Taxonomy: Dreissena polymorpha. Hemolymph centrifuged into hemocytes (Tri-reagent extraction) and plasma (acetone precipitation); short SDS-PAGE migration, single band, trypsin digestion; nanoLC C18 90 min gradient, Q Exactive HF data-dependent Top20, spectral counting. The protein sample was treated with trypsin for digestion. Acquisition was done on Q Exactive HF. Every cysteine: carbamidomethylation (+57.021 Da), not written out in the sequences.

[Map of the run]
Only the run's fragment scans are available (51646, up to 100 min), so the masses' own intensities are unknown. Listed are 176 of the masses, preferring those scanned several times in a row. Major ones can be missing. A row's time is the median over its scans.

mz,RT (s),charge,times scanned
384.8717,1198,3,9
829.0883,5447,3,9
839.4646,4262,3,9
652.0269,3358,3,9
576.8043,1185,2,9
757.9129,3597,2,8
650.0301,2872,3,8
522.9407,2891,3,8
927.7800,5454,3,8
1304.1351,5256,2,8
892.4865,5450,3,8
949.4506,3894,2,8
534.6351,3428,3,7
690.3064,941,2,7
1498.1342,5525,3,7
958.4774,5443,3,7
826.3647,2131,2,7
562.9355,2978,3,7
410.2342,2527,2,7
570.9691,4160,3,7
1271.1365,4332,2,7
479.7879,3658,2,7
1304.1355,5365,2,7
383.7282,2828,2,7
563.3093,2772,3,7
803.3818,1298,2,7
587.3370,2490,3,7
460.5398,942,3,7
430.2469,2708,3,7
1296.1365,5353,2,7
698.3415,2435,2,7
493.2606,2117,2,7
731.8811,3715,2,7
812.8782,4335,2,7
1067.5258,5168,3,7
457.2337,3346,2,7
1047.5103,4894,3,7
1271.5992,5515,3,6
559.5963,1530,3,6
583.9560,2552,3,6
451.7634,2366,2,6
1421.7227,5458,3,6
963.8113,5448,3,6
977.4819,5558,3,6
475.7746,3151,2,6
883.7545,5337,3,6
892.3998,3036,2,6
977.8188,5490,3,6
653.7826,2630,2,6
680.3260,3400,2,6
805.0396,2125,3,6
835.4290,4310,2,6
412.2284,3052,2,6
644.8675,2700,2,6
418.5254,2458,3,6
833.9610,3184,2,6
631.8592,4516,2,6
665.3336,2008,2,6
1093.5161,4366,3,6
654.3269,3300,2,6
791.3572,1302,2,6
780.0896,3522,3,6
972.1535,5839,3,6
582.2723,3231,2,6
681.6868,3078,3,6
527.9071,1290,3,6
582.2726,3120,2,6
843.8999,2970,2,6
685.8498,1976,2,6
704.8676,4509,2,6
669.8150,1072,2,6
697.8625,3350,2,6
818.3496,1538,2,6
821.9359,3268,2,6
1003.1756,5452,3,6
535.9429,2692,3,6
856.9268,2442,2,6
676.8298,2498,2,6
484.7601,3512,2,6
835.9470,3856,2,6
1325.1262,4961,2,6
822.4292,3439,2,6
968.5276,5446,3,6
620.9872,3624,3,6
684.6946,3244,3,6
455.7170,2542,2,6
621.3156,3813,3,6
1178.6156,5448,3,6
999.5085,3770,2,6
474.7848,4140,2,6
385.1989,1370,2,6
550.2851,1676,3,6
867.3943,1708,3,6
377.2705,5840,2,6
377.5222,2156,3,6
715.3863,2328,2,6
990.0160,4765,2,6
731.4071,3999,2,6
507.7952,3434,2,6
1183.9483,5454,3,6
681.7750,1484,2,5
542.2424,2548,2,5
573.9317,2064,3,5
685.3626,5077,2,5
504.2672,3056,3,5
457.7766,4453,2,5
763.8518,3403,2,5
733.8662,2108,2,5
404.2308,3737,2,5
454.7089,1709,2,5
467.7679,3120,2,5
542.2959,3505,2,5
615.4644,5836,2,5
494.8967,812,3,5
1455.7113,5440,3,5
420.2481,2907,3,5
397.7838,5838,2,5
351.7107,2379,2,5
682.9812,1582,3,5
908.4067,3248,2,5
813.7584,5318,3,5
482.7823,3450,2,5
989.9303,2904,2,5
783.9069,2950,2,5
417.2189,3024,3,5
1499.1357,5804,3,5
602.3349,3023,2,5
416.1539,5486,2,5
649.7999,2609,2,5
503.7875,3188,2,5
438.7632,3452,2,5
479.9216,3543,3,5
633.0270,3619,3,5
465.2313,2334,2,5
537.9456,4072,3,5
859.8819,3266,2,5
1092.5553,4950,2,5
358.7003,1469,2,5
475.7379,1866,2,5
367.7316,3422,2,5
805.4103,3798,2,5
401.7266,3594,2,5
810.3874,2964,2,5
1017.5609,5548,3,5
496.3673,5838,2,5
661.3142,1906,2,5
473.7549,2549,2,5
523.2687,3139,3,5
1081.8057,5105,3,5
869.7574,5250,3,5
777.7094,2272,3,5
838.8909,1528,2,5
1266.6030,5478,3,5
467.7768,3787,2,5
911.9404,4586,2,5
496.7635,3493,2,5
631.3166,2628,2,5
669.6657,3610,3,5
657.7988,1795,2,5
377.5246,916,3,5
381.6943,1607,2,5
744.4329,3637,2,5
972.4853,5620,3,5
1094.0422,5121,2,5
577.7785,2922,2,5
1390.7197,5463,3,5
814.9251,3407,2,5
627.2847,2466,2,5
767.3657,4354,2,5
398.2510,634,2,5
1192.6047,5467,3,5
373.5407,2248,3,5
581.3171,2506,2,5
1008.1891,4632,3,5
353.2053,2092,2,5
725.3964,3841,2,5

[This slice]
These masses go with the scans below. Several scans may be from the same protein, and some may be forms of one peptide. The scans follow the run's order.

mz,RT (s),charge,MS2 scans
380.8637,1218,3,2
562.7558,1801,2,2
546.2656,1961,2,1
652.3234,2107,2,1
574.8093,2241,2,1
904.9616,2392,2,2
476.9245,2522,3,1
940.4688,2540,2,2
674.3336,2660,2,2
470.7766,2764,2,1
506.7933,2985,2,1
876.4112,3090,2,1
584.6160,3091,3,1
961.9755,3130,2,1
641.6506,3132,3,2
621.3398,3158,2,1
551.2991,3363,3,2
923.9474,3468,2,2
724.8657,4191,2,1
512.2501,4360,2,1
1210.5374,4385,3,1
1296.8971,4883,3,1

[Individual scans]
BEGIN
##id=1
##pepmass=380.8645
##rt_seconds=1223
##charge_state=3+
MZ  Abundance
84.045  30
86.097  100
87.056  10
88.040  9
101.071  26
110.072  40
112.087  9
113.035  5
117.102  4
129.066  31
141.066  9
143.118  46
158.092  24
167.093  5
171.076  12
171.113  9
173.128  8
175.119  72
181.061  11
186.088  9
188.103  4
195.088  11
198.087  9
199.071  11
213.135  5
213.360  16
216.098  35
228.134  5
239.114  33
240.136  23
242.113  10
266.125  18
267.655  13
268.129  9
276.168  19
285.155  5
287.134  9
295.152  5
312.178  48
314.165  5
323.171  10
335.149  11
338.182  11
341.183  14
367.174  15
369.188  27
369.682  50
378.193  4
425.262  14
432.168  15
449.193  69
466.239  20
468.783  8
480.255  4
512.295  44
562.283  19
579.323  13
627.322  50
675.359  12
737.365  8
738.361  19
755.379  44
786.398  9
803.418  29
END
Assigned peaks: none made
Leading candidate: unknown

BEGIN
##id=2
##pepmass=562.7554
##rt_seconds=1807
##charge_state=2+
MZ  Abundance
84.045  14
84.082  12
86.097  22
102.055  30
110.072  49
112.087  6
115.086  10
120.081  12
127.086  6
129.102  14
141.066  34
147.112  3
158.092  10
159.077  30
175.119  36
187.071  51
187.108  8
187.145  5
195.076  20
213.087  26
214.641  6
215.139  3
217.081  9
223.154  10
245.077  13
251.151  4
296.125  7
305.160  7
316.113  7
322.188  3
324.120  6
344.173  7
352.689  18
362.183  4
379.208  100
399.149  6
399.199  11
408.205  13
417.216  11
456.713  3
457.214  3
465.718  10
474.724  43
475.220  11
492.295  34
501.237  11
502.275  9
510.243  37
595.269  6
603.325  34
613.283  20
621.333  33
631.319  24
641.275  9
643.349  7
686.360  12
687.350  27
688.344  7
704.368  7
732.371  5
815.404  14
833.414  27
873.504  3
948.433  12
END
Assigned peaks: none made
Leading candidate: not identified

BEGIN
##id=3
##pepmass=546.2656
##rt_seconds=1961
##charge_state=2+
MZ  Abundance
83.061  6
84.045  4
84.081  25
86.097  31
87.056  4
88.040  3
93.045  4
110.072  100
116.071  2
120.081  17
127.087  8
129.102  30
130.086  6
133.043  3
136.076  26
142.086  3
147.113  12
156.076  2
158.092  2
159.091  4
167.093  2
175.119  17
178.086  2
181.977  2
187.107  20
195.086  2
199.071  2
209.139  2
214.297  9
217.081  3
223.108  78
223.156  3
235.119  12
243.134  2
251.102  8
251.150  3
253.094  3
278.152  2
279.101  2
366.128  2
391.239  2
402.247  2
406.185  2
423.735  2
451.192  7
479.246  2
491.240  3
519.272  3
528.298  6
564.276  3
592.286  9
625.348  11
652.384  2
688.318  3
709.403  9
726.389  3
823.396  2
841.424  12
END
Assigned peaks: none made
Leading candidate: unassigned

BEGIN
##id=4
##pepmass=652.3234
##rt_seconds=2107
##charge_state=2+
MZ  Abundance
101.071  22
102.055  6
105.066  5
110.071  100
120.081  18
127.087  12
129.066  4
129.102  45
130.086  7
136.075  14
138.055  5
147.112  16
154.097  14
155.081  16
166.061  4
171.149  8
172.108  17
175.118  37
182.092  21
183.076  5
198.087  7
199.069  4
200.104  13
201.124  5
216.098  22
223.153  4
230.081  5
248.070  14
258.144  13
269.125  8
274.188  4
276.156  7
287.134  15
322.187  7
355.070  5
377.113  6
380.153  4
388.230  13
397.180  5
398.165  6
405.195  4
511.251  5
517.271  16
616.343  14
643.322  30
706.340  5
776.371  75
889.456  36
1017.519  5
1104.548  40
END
Assigned peaks: a1 = 101.071, immonium E = 102.055, a2 = 172.108, y1 = 175.118, b2-H2O = 182.092, b2-NH3 = 183.076, SQ-H2O internal = 198.087, b2 = 200.104, SQ internal = 216.098, b3-H2O = 269.125, y2 = 274.188, b3 = 287.134, y3 = 388.230, b4-H2O = 397.180, b4-NH3 = 398.165, b5-NH3 = 511.251, y4 = 517.271, y5 = 616.343, precursor-H2O 2+ = 643.322, y6 = 776.371, y7 = 889.456, y8 = 1017.519, y9 = 1104.548
Leading candidate: QASQICVENVR [near certain]

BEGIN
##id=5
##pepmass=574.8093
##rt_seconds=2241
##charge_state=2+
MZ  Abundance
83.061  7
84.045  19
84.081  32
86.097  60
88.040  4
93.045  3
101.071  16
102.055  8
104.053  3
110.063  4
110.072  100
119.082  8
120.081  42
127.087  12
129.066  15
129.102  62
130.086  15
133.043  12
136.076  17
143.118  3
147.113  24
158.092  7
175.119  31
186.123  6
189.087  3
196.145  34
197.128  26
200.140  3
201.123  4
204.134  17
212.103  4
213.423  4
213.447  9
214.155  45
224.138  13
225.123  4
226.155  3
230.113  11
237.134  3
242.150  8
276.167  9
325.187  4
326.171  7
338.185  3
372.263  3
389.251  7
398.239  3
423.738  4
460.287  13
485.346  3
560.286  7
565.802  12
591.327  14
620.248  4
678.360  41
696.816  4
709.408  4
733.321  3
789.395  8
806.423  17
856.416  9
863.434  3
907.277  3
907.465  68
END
Assigned peaks: immonium Q-NH3 = 84.045, immonium L/I = 86.097, a1 = 101.071, immonium M = 104.053, y1-NH3 = 158.092, y1 = 175.119, TQ-H2O internal = 212.103, a2 = 214.155, b2-H2O = 224.138, b2-NH3 = 225.123, TQ internal = 230.113, b2 = 242.150, y2 = 276.167, b3-H2O = 325.187, b3-NH3 = 326.171, y3 = 389.251, y4 = 460.287, precursor-H2O 2+ = 565.802, y5 = 591.327, y6 = 678.360, y7-NH3 = 789.395, y7 = 806.423, b8-NH3 = 856.416, y8 = 907.465
Leading candidate: QITQSMAITR [near certain]

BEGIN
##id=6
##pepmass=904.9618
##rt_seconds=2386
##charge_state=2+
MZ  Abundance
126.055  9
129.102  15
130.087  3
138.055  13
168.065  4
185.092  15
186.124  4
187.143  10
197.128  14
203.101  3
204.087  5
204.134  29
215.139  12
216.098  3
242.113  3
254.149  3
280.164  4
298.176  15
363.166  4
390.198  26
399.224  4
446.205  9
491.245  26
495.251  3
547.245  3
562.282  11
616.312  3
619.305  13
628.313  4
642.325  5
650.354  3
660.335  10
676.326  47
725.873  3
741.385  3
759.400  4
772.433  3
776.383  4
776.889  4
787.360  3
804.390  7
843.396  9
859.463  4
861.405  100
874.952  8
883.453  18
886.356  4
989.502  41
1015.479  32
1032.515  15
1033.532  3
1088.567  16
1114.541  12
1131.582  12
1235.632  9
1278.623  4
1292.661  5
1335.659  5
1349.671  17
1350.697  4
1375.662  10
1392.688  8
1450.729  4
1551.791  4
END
Assigned peaks: none made
Leading candidate: none found

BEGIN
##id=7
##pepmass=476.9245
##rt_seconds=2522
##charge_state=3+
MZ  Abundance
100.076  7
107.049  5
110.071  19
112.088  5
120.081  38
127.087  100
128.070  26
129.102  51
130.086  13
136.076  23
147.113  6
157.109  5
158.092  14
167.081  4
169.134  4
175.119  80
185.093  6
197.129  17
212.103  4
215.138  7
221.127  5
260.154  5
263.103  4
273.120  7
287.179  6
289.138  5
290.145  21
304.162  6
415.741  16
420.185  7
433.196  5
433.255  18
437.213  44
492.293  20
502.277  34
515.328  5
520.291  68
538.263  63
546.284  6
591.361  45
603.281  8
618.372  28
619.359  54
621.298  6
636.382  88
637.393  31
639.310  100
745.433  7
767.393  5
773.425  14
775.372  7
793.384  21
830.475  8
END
Assigned peaks: none made
Leading candidate: none found

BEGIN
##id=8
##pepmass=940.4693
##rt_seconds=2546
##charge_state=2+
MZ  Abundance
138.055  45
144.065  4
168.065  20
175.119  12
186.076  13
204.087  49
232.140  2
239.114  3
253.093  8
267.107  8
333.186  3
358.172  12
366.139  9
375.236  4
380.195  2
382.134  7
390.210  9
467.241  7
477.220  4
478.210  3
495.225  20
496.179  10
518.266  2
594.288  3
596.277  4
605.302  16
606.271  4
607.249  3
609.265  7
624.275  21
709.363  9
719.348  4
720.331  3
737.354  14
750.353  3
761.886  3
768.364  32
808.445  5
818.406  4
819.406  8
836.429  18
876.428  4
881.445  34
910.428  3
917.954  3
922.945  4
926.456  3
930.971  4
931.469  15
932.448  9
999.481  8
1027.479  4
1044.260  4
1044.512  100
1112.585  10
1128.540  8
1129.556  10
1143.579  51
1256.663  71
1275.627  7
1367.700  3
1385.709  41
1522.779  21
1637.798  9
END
Assigned peaks: y1 = 175.119, y2 = 232.140, HE-CO internal = 239.114, DH internal = 253.093, HE internal = 267.107, y3 = 333.186, b3 = 358.172, HEL internal = 380.195, DHE internal = 382.134, y4 = 390.210, b4-H2O = 477.220, b4-NH3 = 478.210, b4 = 495.225, NDHE internal = 496.179, y5 = 518.266, a5 = 596.277, y6 = 605.302, b5-H2O = 606.271, b5-NH3 = 607.249, b5 = 624.275, a6 = 709.363, b6-H2O = 719.348, b6-NH3 = 720.331, b6 = 737.354, y7-H2O = 750.353, y13 2+ = 761.886, y7 = 768.364, b7-H2O = 818.406, y14 2+ = 819.406, b7 = 836.429, y15 2+ = 876.428, y8 = 881.445, precursor-H2O 2+ = 931.469, b8 = 999.481, y9-NH3 = 1027.479, y9 = 1044.512, b9 = 1112.585, y10 = 1143.579, y11 = 1256.663, b10 = 1275.627, y12-H2O = 1367.700, y12 = 1385.709, y13 = 1522.779, y14 = 1637.798
Leading candidate: KNDHELVYLYSQGTGR [near certain]

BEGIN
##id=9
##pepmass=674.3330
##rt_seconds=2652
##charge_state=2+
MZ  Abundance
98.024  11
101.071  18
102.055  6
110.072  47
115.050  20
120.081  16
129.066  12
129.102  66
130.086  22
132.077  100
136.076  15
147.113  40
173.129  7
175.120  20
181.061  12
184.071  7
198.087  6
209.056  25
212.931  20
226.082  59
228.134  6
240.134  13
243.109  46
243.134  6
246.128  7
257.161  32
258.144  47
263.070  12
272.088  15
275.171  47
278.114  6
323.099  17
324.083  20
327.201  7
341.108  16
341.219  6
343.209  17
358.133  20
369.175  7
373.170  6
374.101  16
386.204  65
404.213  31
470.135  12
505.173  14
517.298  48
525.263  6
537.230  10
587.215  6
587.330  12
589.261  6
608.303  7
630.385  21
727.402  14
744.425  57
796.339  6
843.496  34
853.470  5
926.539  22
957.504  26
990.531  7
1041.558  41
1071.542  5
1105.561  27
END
Assigned peaks: immonium Q = 101.071, immonium E = 102.055, y1-H2O = 129.102, y1-NH3 = 130.086, y1 = 147.113, b2-NH3 = 226.082, NL internal = 228.134, b2 = 243.109, LE internal = 243.134, y2-H2O = 257.161, y2-NH3 = 258.144, DM[+15.9949] internal = 263.070, y2 = 275.171, VNL internal = 327.201, b3-NH3 = 341.108, NLL internal = 341.219, b3 = 358.133, y3-H2O = 386.204, y3 = 404.213, b4 = 505.173, y4 = 517.298, b5-NH3 = 587.215, y10-H2O 2+ = 608.303, y5 = 630.385, y6-NH3 = 727.402, y6 = 744.425, y7 = 843.496, y8 = 990.531, y9-CH4SO = 1041.558, y9 = 1105.561
Leading candidate: NQDM[+15.9949]VNLLEQK [near certain]

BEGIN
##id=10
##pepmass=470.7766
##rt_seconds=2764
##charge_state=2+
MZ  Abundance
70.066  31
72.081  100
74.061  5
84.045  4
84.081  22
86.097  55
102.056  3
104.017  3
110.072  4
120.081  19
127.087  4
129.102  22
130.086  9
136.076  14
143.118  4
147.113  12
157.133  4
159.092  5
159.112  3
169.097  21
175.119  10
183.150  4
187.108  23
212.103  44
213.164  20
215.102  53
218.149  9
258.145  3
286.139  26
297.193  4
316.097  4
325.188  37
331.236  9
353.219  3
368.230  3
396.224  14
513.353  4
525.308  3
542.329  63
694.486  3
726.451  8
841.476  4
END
Assigned peaks: immonium P = 70.066, immonium V = 72.081, immonium K-NH3 = 84.081, immonium L/I = 86.097, y1-H2O = 129.102, y1-NH3 = 130.086, y1 = 147.113, a2 = 187.108, PN internal = 212.103, b2 = 215.102, y2 = 218.149, a3 = 258.145, b3 = 286.139, LPN internal = 325.188, y3 = 331.236, ALPN internal = 396.224, y5-NH3 = 525.308, y5 = 542.329, y7 = 726.451, y8 = 841.476
Leading candidate: VDALPNIAK [near certain]

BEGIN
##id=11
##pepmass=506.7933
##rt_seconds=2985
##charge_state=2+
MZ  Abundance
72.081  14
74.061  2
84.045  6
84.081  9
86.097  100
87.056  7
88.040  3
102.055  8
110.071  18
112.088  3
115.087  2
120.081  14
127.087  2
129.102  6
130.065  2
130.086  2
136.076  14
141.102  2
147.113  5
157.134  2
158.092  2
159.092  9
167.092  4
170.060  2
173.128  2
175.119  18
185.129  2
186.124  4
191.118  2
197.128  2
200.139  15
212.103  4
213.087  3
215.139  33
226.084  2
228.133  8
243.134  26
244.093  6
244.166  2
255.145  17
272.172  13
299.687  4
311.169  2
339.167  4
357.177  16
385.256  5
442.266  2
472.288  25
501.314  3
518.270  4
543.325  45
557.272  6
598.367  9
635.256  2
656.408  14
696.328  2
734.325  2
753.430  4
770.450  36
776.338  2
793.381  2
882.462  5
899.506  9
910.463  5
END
Assigned peaks: immonium E-H2O = 84.045, immonium L/I = 86.097, immonium N = 87.056, immonium E = 102.055, immonium R-NH3 = 112.088, LA-CO internal = 157.134, y1-NH3 = 158.092, y1 = 175.119, LA internal = 185.129, a2 = 215.139, EN-H2O internal = 226.084, y4-NH3 2+ = 228.133, b2 = 243.134, EN internal = 244.093, y2-NH3 = 255.145, y2 = 272.172, b3-H2O = 339.167, b3 = 357.177, y3 = 385.256, y4 = 472.288, y5 = 543.325, y6 = 656.408, y7-NH3 = 753.430, y7 = 770.450, y8-NH3 = 882.462
Leading candidate: LENLASLPR [near certain]

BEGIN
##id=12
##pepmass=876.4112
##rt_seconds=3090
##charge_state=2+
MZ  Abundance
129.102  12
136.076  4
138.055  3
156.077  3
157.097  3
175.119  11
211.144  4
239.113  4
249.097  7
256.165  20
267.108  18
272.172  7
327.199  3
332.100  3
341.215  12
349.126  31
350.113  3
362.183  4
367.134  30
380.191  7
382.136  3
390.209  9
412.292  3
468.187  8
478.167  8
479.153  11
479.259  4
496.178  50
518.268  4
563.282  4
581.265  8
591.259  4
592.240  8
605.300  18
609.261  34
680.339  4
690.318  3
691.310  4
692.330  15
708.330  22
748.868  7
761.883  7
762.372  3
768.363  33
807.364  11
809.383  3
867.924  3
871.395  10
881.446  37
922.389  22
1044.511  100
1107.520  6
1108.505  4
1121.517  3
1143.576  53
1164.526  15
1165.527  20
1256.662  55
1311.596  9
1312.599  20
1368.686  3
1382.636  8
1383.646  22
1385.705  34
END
Compared with scan 8, the neutral mass is about 128.12 Da lighter. Shared peaks include scan 8's y6, y7, y8, y9, y10, y11, y12 and y13 2+.
Assigned peaks: immonium Y = 136.076, y1 = 175.119, HE-CO internal = 239.113, HE-H2O internal = 249.097, HE internal = 267.108, b3-H2O = 349.126, b3-NH3 = 350.113, HEL-H2O internal = 362.183, b3 = 367.134, HEL internal = 380.191, DHE internal = 382.136, y4 = 390.209, b4-H2O = 478.167, b4-NH3 = 479.153, HELV internal = 479.259, b4 = 496.178, y5 = 518.268, y10-H2O 2+ = 563.282, a5 = 581.265, b5-NH3 = 592.240, y6 = 605.300, b5 = 609.261, a6 = 680.339, b6-H2O = 690.318, b6-NH3 = 691.310, b6 = 708.330, y13 2+ = 761.883, y7 = 768.363, b7 = 871.395, y8 = 881.446, y9 = 1044.511, y10 = 1143.576, y11 = 1256.662, y12-NH3 = 1368.686, y12 = 1385.705
Leading candidate: NDHELVYLYSQGTGR [very likely]

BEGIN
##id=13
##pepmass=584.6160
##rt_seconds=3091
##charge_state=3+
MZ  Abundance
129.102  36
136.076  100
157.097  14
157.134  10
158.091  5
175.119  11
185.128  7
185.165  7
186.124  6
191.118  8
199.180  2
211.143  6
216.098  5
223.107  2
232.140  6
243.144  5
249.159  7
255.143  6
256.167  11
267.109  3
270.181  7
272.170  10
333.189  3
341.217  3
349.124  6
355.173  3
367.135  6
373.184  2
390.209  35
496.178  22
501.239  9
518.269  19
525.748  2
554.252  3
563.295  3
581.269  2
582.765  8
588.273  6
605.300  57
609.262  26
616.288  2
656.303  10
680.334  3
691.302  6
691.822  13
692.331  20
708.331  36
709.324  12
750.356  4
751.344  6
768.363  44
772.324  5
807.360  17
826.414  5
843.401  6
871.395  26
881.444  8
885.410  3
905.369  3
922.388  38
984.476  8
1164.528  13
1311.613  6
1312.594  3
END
Same neutral mass as scan 12, at another charge and at about the same time. Recurring here: that scan's b6, b7, y1, y4, y5, y6, y7 and y8.
Assigned peaks: immonium Y = 136.076, y1-NH3 = 158.091, y1 = 175.119, SQ internal = 216.098, y2 = 232.140, HE internal = 267.109, y3 = 333.189, b3-H2O = 349.124, b3 = 367.135, y4-NH3 = 373.184, y4 = 390.209, b4 = 496.178, y5-NH3 = 501.239, y5 = 518.269, a5 = 581.269, y6-NH3 = 588.273, y6 = 605.300, b5 = 609.262, a6 = 680.334, b6-NH3 = 691.302, b6 = 708.331, y7-H2O = 750.356, y7 = 768.363, a7 = 843.401, b7 = 871.395, y8 = 881.444, b8 = 984.476
Leading candidate: NDHELVYLYSQGTGR [near certain]

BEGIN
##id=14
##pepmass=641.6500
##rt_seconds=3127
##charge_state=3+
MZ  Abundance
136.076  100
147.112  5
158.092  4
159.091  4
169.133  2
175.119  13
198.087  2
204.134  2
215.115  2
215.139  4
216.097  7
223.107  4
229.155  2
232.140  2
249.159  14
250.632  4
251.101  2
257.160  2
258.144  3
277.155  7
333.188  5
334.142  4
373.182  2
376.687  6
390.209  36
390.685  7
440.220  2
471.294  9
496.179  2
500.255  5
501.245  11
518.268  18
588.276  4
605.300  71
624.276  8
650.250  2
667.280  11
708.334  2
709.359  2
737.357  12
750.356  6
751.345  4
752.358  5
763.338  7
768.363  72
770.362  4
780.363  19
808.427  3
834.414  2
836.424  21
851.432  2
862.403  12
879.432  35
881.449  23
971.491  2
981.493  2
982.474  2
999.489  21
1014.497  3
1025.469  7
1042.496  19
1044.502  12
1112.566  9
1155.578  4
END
Compared with scan 8, the neutral mass is about 43.00 Da heavier. The peaks in common include scan 8's y2, y3, y4, y5, y6, y7, y8 and y9. Shifted by that mass: that scan's b5 to 667.280, b6 to 780.363, b7 to 879.432, b8 to 1042.496, b9 to 1155.578.
Assigned peaks: immonium Y = 136.076, y1-NH3 = 158.092, y1 = 175.119, SQ-H2O internal = 198.087, y2-NH3 = 215.115, SQ internal = 216.097, YS-CO internal = 223.107, y2 = 232.140, YL-CO internal = 249.159, y5-H2O 2+ = 250.632, YS internal = 251.101, YL internal = 277.155, y3 = 333.188, b5 2+ = 334.142, a3 = 373.182, y4 = 390.209, b6 2+ = 390.685, b7 2+ = 440.220, NDHE internal = 496.179, y5-H2O = 500.255, y5-NH3 = 501.245, y5 = 518.268, y6-NH3 = 588.276, y6 = 605.300, b5-NH3 = 650.250, b5 = 667.280, y7-H2O = 750.356, b6-NH3 = 763.338, y7 = 768.363, b6 = 780.363, a7 = 851.432, b7-NH3 = 862.403, b7 = 879.432, y8 = 881.449, a8 = 1014.497, b8-NH3 = 1025.469, b8 = 1042.496, y9 = 1044.502, b9 = 1155.578
Leading candidate: K[+43.0058]NDHELVYLYSQGTGR [toss-up]; else [+43.0058]-KNDHELVYLYSQGTGR [toss-up]
The peaks do not settle the modification site.

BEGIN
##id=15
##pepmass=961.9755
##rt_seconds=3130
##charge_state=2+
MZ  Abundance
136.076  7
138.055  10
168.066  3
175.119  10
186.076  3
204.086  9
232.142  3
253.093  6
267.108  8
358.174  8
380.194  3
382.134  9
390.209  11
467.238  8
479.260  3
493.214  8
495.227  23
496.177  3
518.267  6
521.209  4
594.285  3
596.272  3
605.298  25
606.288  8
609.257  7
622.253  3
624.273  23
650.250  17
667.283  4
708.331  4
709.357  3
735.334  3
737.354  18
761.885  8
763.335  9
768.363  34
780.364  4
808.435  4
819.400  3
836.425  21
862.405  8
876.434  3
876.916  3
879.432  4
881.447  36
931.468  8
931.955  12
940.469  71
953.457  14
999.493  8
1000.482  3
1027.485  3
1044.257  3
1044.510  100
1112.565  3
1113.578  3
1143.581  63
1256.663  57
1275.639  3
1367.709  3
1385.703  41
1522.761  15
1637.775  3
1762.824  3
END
Relative to scan 8, the neutral mass is about 43.01 Da heavier. Shared peaks include scan 8's y9, y10, y11, y12, y13, y13 2+, y14 and y14 2+. Shifted by that mass: scan 8's b5 to 667.283, b6 to 780.364, b7 to 879.432.
Assigned peaks: immonium Y = 136.076, y1 = 175.119, y2 = 232.142, DH internal = 253.093, HE internal = 267.108, HEL internal = 380.194, DHE internal = 382.134, y4 = 390.209, HELV internal = 479.260, NDHE internal = 496.177, y5 = 518.267, b4-NH3 = 521.209, y6 = 605.298, b5-NH3 = 650.250, b5 = 667.283, y13 2+ = 761.885, b6-NH3 = 763.335, y7 = 768.363, b6 = 780.364, y14 2+ = 819.400, b7-NH3 = 862.405, b7 = 879.432, y8 = 881.447, precursor-NH3 2+ = 953.457, y9-NH3 = 1027.485, y9 = 1044.510, y10 = 1143.581, y11 = 1256.663, y12 = 1385.703, y13 = 1522.761, y14 = 1637.775
Leading candidate: K[+43.0058]NDHELVYLYSQGTGR [likely]; else [+43.0058]-KNDHELVYLYSQGTGR [long shot]
The peaks do not settle the modification site.

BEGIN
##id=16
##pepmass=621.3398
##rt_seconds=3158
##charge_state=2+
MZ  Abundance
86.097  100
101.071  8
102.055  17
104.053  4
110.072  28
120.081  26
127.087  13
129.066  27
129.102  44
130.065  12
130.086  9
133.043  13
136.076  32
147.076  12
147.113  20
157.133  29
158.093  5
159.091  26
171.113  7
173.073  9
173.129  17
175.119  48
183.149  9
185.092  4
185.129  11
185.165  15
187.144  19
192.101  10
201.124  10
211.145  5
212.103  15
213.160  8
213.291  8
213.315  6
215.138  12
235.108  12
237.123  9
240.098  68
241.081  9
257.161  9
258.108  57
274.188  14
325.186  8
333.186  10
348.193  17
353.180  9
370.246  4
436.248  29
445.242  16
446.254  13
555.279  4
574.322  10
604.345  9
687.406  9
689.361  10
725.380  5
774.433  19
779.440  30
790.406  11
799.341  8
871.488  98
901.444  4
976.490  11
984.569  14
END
Assigned peaks: immonium L/I = 86.097, immonium Q = 101.071, a1 = 102.055, y1-H2O = 129.102, y1-NH3 = 130.086, y1 = 147.113, GL internal = 171.113, SI-CO internal = 173.129, LP-CO internal = 183.149, PS internal = 185.092, SI internal = 201.124, LP internal = 211.145, b2-H2O = 240.098, b2-NH3 = 241.081, b2 = 258.108, b3-H2O = 353.180, y8 2+ = 436.248, y4 = 446.254, b5 = 555.279, y5 = 574.322, y6 = 687.406, y7 = 774.433, y8 = 871.488, y9 = 984.569
Leading candidate: EQLPSIQEGLK [near certain]

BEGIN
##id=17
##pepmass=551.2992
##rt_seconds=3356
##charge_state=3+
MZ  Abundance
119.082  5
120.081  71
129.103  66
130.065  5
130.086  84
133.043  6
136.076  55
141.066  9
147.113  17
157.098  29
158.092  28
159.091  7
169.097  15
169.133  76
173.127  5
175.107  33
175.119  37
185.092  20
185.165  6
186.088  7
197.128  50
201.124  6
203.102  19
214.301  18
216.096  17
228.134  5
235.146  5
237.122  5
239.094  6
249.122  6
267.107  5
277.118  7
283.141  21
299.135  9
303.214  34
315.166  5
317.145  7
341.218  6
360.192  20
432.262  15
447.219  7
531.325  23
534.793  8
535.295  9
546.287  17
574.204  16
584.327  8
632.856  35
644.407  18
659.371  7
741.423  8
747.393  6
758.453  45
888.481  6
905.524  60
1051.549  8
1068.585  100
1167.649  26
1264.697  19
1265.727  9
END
Assigned peaks: immonium F = 120.081, immonium Y = 136.076, y1-NH3 = 158.092, AP internal = 169.097, PV-CO internal = 169.133, a2 = 175.107, y1 = 175.119, b2-H2O = 185.092, NA internal = 186.088, PV internal = 197.128, b2 = 203.102, TN internal = 216.096, NL internal = 228.134, NAP internal = 283.141, b3-H2O = 299.135, y2 = 303.214, b3 = 317.145, PVY internal = 360.192, y3 = 432.262, y4 = 531.325, y8 2+ = 534.793, y8 2+ 13C = 535.295, y9 2+ = 584.327, y10 2+ = 632.856, y5 = 644.407, y11-H2O 2+ = 659.371, y6-NH3 = 741.423, y6 = 758.453, y7-NH3 = 888.481, y7 = 905.524, y8-NH3 = 1051.549, y8 = 1068.585, y9 = 1167.649, y10 = 1264.697
Leading candidate: TTNAPVYFNLVEKR [near certain]

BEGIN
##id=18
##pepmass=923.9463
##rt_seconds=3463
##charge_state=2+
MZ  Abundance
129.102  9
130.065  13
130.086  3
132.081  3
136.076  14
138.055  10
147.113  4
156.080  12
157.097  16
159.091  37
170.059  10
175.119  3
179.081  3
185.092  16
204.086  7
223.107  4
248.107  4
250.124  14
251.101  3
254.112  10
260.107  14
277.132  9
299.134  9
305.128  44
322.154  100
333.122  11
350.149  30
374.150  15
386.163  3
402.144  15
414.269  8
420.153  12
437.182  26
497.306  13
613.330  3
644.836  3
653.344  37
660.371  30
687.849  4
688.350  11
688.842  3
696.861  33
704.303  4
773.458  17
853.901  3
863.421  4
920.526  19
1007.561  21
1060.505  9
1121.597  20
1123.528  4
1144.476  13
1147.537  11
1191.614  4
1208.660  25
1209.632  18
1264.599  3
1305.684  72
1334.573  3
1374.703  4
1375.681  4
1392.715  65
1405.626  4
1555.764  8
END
Assigned peaks: none made
Leading candidate: no reliable match

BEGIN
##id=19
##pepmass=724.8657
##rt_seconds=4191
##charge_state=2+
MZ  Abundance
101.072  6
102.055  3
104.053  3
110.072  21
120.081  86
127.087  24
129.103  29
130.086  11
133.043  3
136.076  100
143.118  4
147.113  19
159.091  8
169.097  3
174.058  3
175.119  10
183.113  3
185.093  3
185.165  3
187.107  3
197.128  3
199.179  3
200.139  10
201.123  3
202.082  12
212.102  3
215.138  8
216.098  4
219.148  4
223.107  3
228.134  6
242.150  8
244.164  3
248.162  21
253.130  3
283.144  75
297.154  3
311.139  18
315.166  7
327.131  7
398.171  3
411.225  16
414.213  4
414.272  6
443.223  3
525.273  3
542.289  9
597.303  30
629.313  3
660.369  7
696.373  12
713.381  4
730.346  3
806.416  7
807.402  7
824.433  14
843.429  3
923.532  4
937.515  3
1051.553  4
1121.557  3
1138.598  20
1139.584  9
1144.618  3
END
Assigned peaks: immonium Q = 101.072, immonium F = 120.081, y1-H2O = 129.103, y1-NH3 = 130.086, immonium Y = 136.076, y1 = 147.113, immonium W = 159.091, NI-CO internal = 200.139, SN internal = 202.082, NI internal = 228.134, IQ internal = 242.150, y2 = 248.162, a2 = 283.144, SNI-H2O internal = 297.154, b2 = 311.139, SNI internal = 315.166, b3 = 398.171, y3 = 411.225, QVW internal = 414.213, SNIQ internal = 443.223, y4 = 597.303, y5 = 696.373, y6-H2O = 806.416, y6-NH3 = 807.402, y6 = 824.433, y7 = 937.515, y8 = 1051.553, y9-NH3 = 1121.557, y9 = 1138.598
Leading candidate: YFSNIQVWYTK [near certain]

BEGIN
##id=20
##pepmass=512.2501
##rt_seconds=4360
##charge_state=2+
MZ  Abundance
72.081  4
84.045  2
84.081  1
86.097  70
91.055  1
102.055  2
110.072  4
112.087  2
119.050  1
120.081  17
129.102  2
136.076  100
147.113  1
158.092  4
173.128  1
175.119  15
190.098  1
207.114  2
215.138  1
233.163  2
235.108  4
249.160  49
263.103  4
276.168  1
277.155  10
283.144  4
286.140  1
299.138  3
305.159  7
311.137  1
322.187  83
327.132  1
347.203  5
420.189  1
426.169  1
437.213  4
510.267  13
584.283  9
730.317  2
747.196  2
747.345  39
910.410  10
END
Assigned peaks: immonium L/I = 86.097, immonium R-NH3 = 112.087, immonium F = 120.081, immonium Y = 136.076, y1-NH3 = 158.092, y1 = 175.119, FD-CO internal = 235.108, a2 = 249.160, FD internal = 263.103, b2 = 277.155, YF-CO internal = 283.144, YY-CO internal = 299.138, y2-NH3 = 305.159, YF internal = 311.137, y2 = 322.187, YY internal = 327.132, y3-NH3 = 420.189, YFD internal = 426.169, y3 = 437.213, y4 = 584.283, y5-NH3 = 730.317, y5 = 747.345, y6 = 910.410
Leading candidate: LYYFDFR [near certain]

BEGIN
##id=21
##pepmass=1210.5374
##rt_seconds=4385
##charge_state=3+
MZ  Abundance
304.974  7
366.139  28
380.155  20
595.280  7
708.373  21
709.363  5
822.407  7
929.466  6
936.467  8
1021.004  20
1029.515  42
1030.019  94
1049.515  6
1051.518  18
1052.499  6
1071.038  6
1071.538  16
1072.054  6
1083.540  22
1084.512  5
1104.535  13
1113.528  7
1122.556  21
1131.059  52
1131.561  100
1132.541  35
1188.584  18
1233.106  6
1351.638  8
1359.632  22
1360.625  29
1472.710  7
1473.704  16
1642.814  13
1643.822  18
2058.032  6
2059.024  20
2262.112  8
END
Assigned peaks: none made
Leading candidate: unidentified

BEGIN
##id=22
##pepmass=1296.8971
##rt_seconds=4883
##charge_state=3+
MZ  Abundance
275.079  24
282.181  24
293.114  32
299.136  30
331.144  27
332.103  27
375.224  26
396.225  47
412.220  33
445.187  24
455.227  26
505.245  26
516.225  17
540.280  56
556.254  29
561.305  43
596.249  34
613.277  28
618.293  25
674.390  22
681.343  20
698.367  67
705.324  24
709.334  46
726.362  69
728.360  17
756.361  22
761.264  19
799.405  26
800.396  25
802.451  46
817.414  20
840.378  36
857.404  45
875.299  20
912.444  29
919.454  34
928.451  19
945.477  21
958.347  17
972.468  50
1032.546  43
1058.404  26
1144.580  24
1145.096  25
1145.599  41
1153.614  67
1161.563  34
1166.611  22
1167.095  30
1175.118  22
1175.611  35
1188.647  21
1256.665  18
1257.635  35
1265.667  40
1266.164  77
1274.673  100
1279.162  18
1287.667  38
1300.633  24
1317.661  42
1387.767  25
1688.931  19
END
Assigned peaks: none made
Leading candidate: unassigned

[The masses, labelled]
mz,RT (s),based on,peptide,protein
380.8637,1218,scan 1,no label,-
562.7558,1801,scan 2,no label,-
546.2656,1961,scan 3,no label,-
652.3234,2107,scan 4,QASQICVENVR,Lysosomal Pro-X carboxypeptidase (A0A9D4KNF7)
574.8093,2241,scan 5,QITQSMAITR,Glutathione S-transferase (A0A9D4RVK1)
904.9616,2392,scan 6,no label,-
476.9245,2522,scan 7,no label,-
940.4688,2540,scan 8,KNDHELVYLYSQGTGR,C1q domain-containing protein (A0A9D4K0J0)
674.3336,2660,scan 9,NQDM[+15.9949]VNLLEQK,C1q domain-containing protein (A0A9D4K0J0)
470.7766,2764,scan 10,VDALPNIAK,Glutathione S-transferase (A0A9D4RVK1)
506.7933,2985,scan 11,LENLASLPR,alpha-L-fucosidase (A0A9D4J5Y6)
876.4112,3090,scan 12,NDHELVYLYSQGTGR,C1q domain-containing protein (A0A9D4K0J0)
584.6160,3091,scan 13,NDHELVYLYSQGTGR,C1q domain-containing protein (A0A9D4K0J0)
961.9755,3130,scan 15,K[+43.0058]NDHELVYLYSQGTGR (site uncertain),C1q domain-containing protein (A0A9D4K0J0)
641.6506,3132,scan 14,K[+43.0058]NDHELVYLYSQGTGR (site uncertain),C1q domain-containing protein (A0A9D4K0J0)
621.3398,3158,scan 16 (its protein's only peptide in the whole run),EQLPSIQEGLK,VOC domain-containing protein (A0A9D4RZC1) (rests on one peptide)
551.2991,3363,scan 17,TTNAPVYFNLVEKR,Glutathione S-transferase (A0A9D4RVK1)
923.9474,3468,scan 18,no label,-
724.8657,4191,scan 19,YFSNIQVWYTK,Uncharacterized protein (A0A9D4IIK2)
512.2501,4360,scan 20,LYYFDFR,Glutathione S-transferase (A0A9D4RVK1)
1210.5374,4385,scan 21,no label,-
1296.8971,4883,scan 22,no label,-

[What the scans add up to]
- Scans 5, 10, 17 and 20: 4 peptides of Glutathione S-transferase (DPMN_004069, A0A9D4RVK1). These scans cover residues 6-12, 60-69, 124-137 and 192-200 of its 210 residues.
- Scans 8, 9, 12, 13, 14 and 15: 3 peptides of C1q domain-containing protein (DPMN_104995, A0A9D4K0J0). These scans cover residues 23-33 and 167-182 of its 202 residues.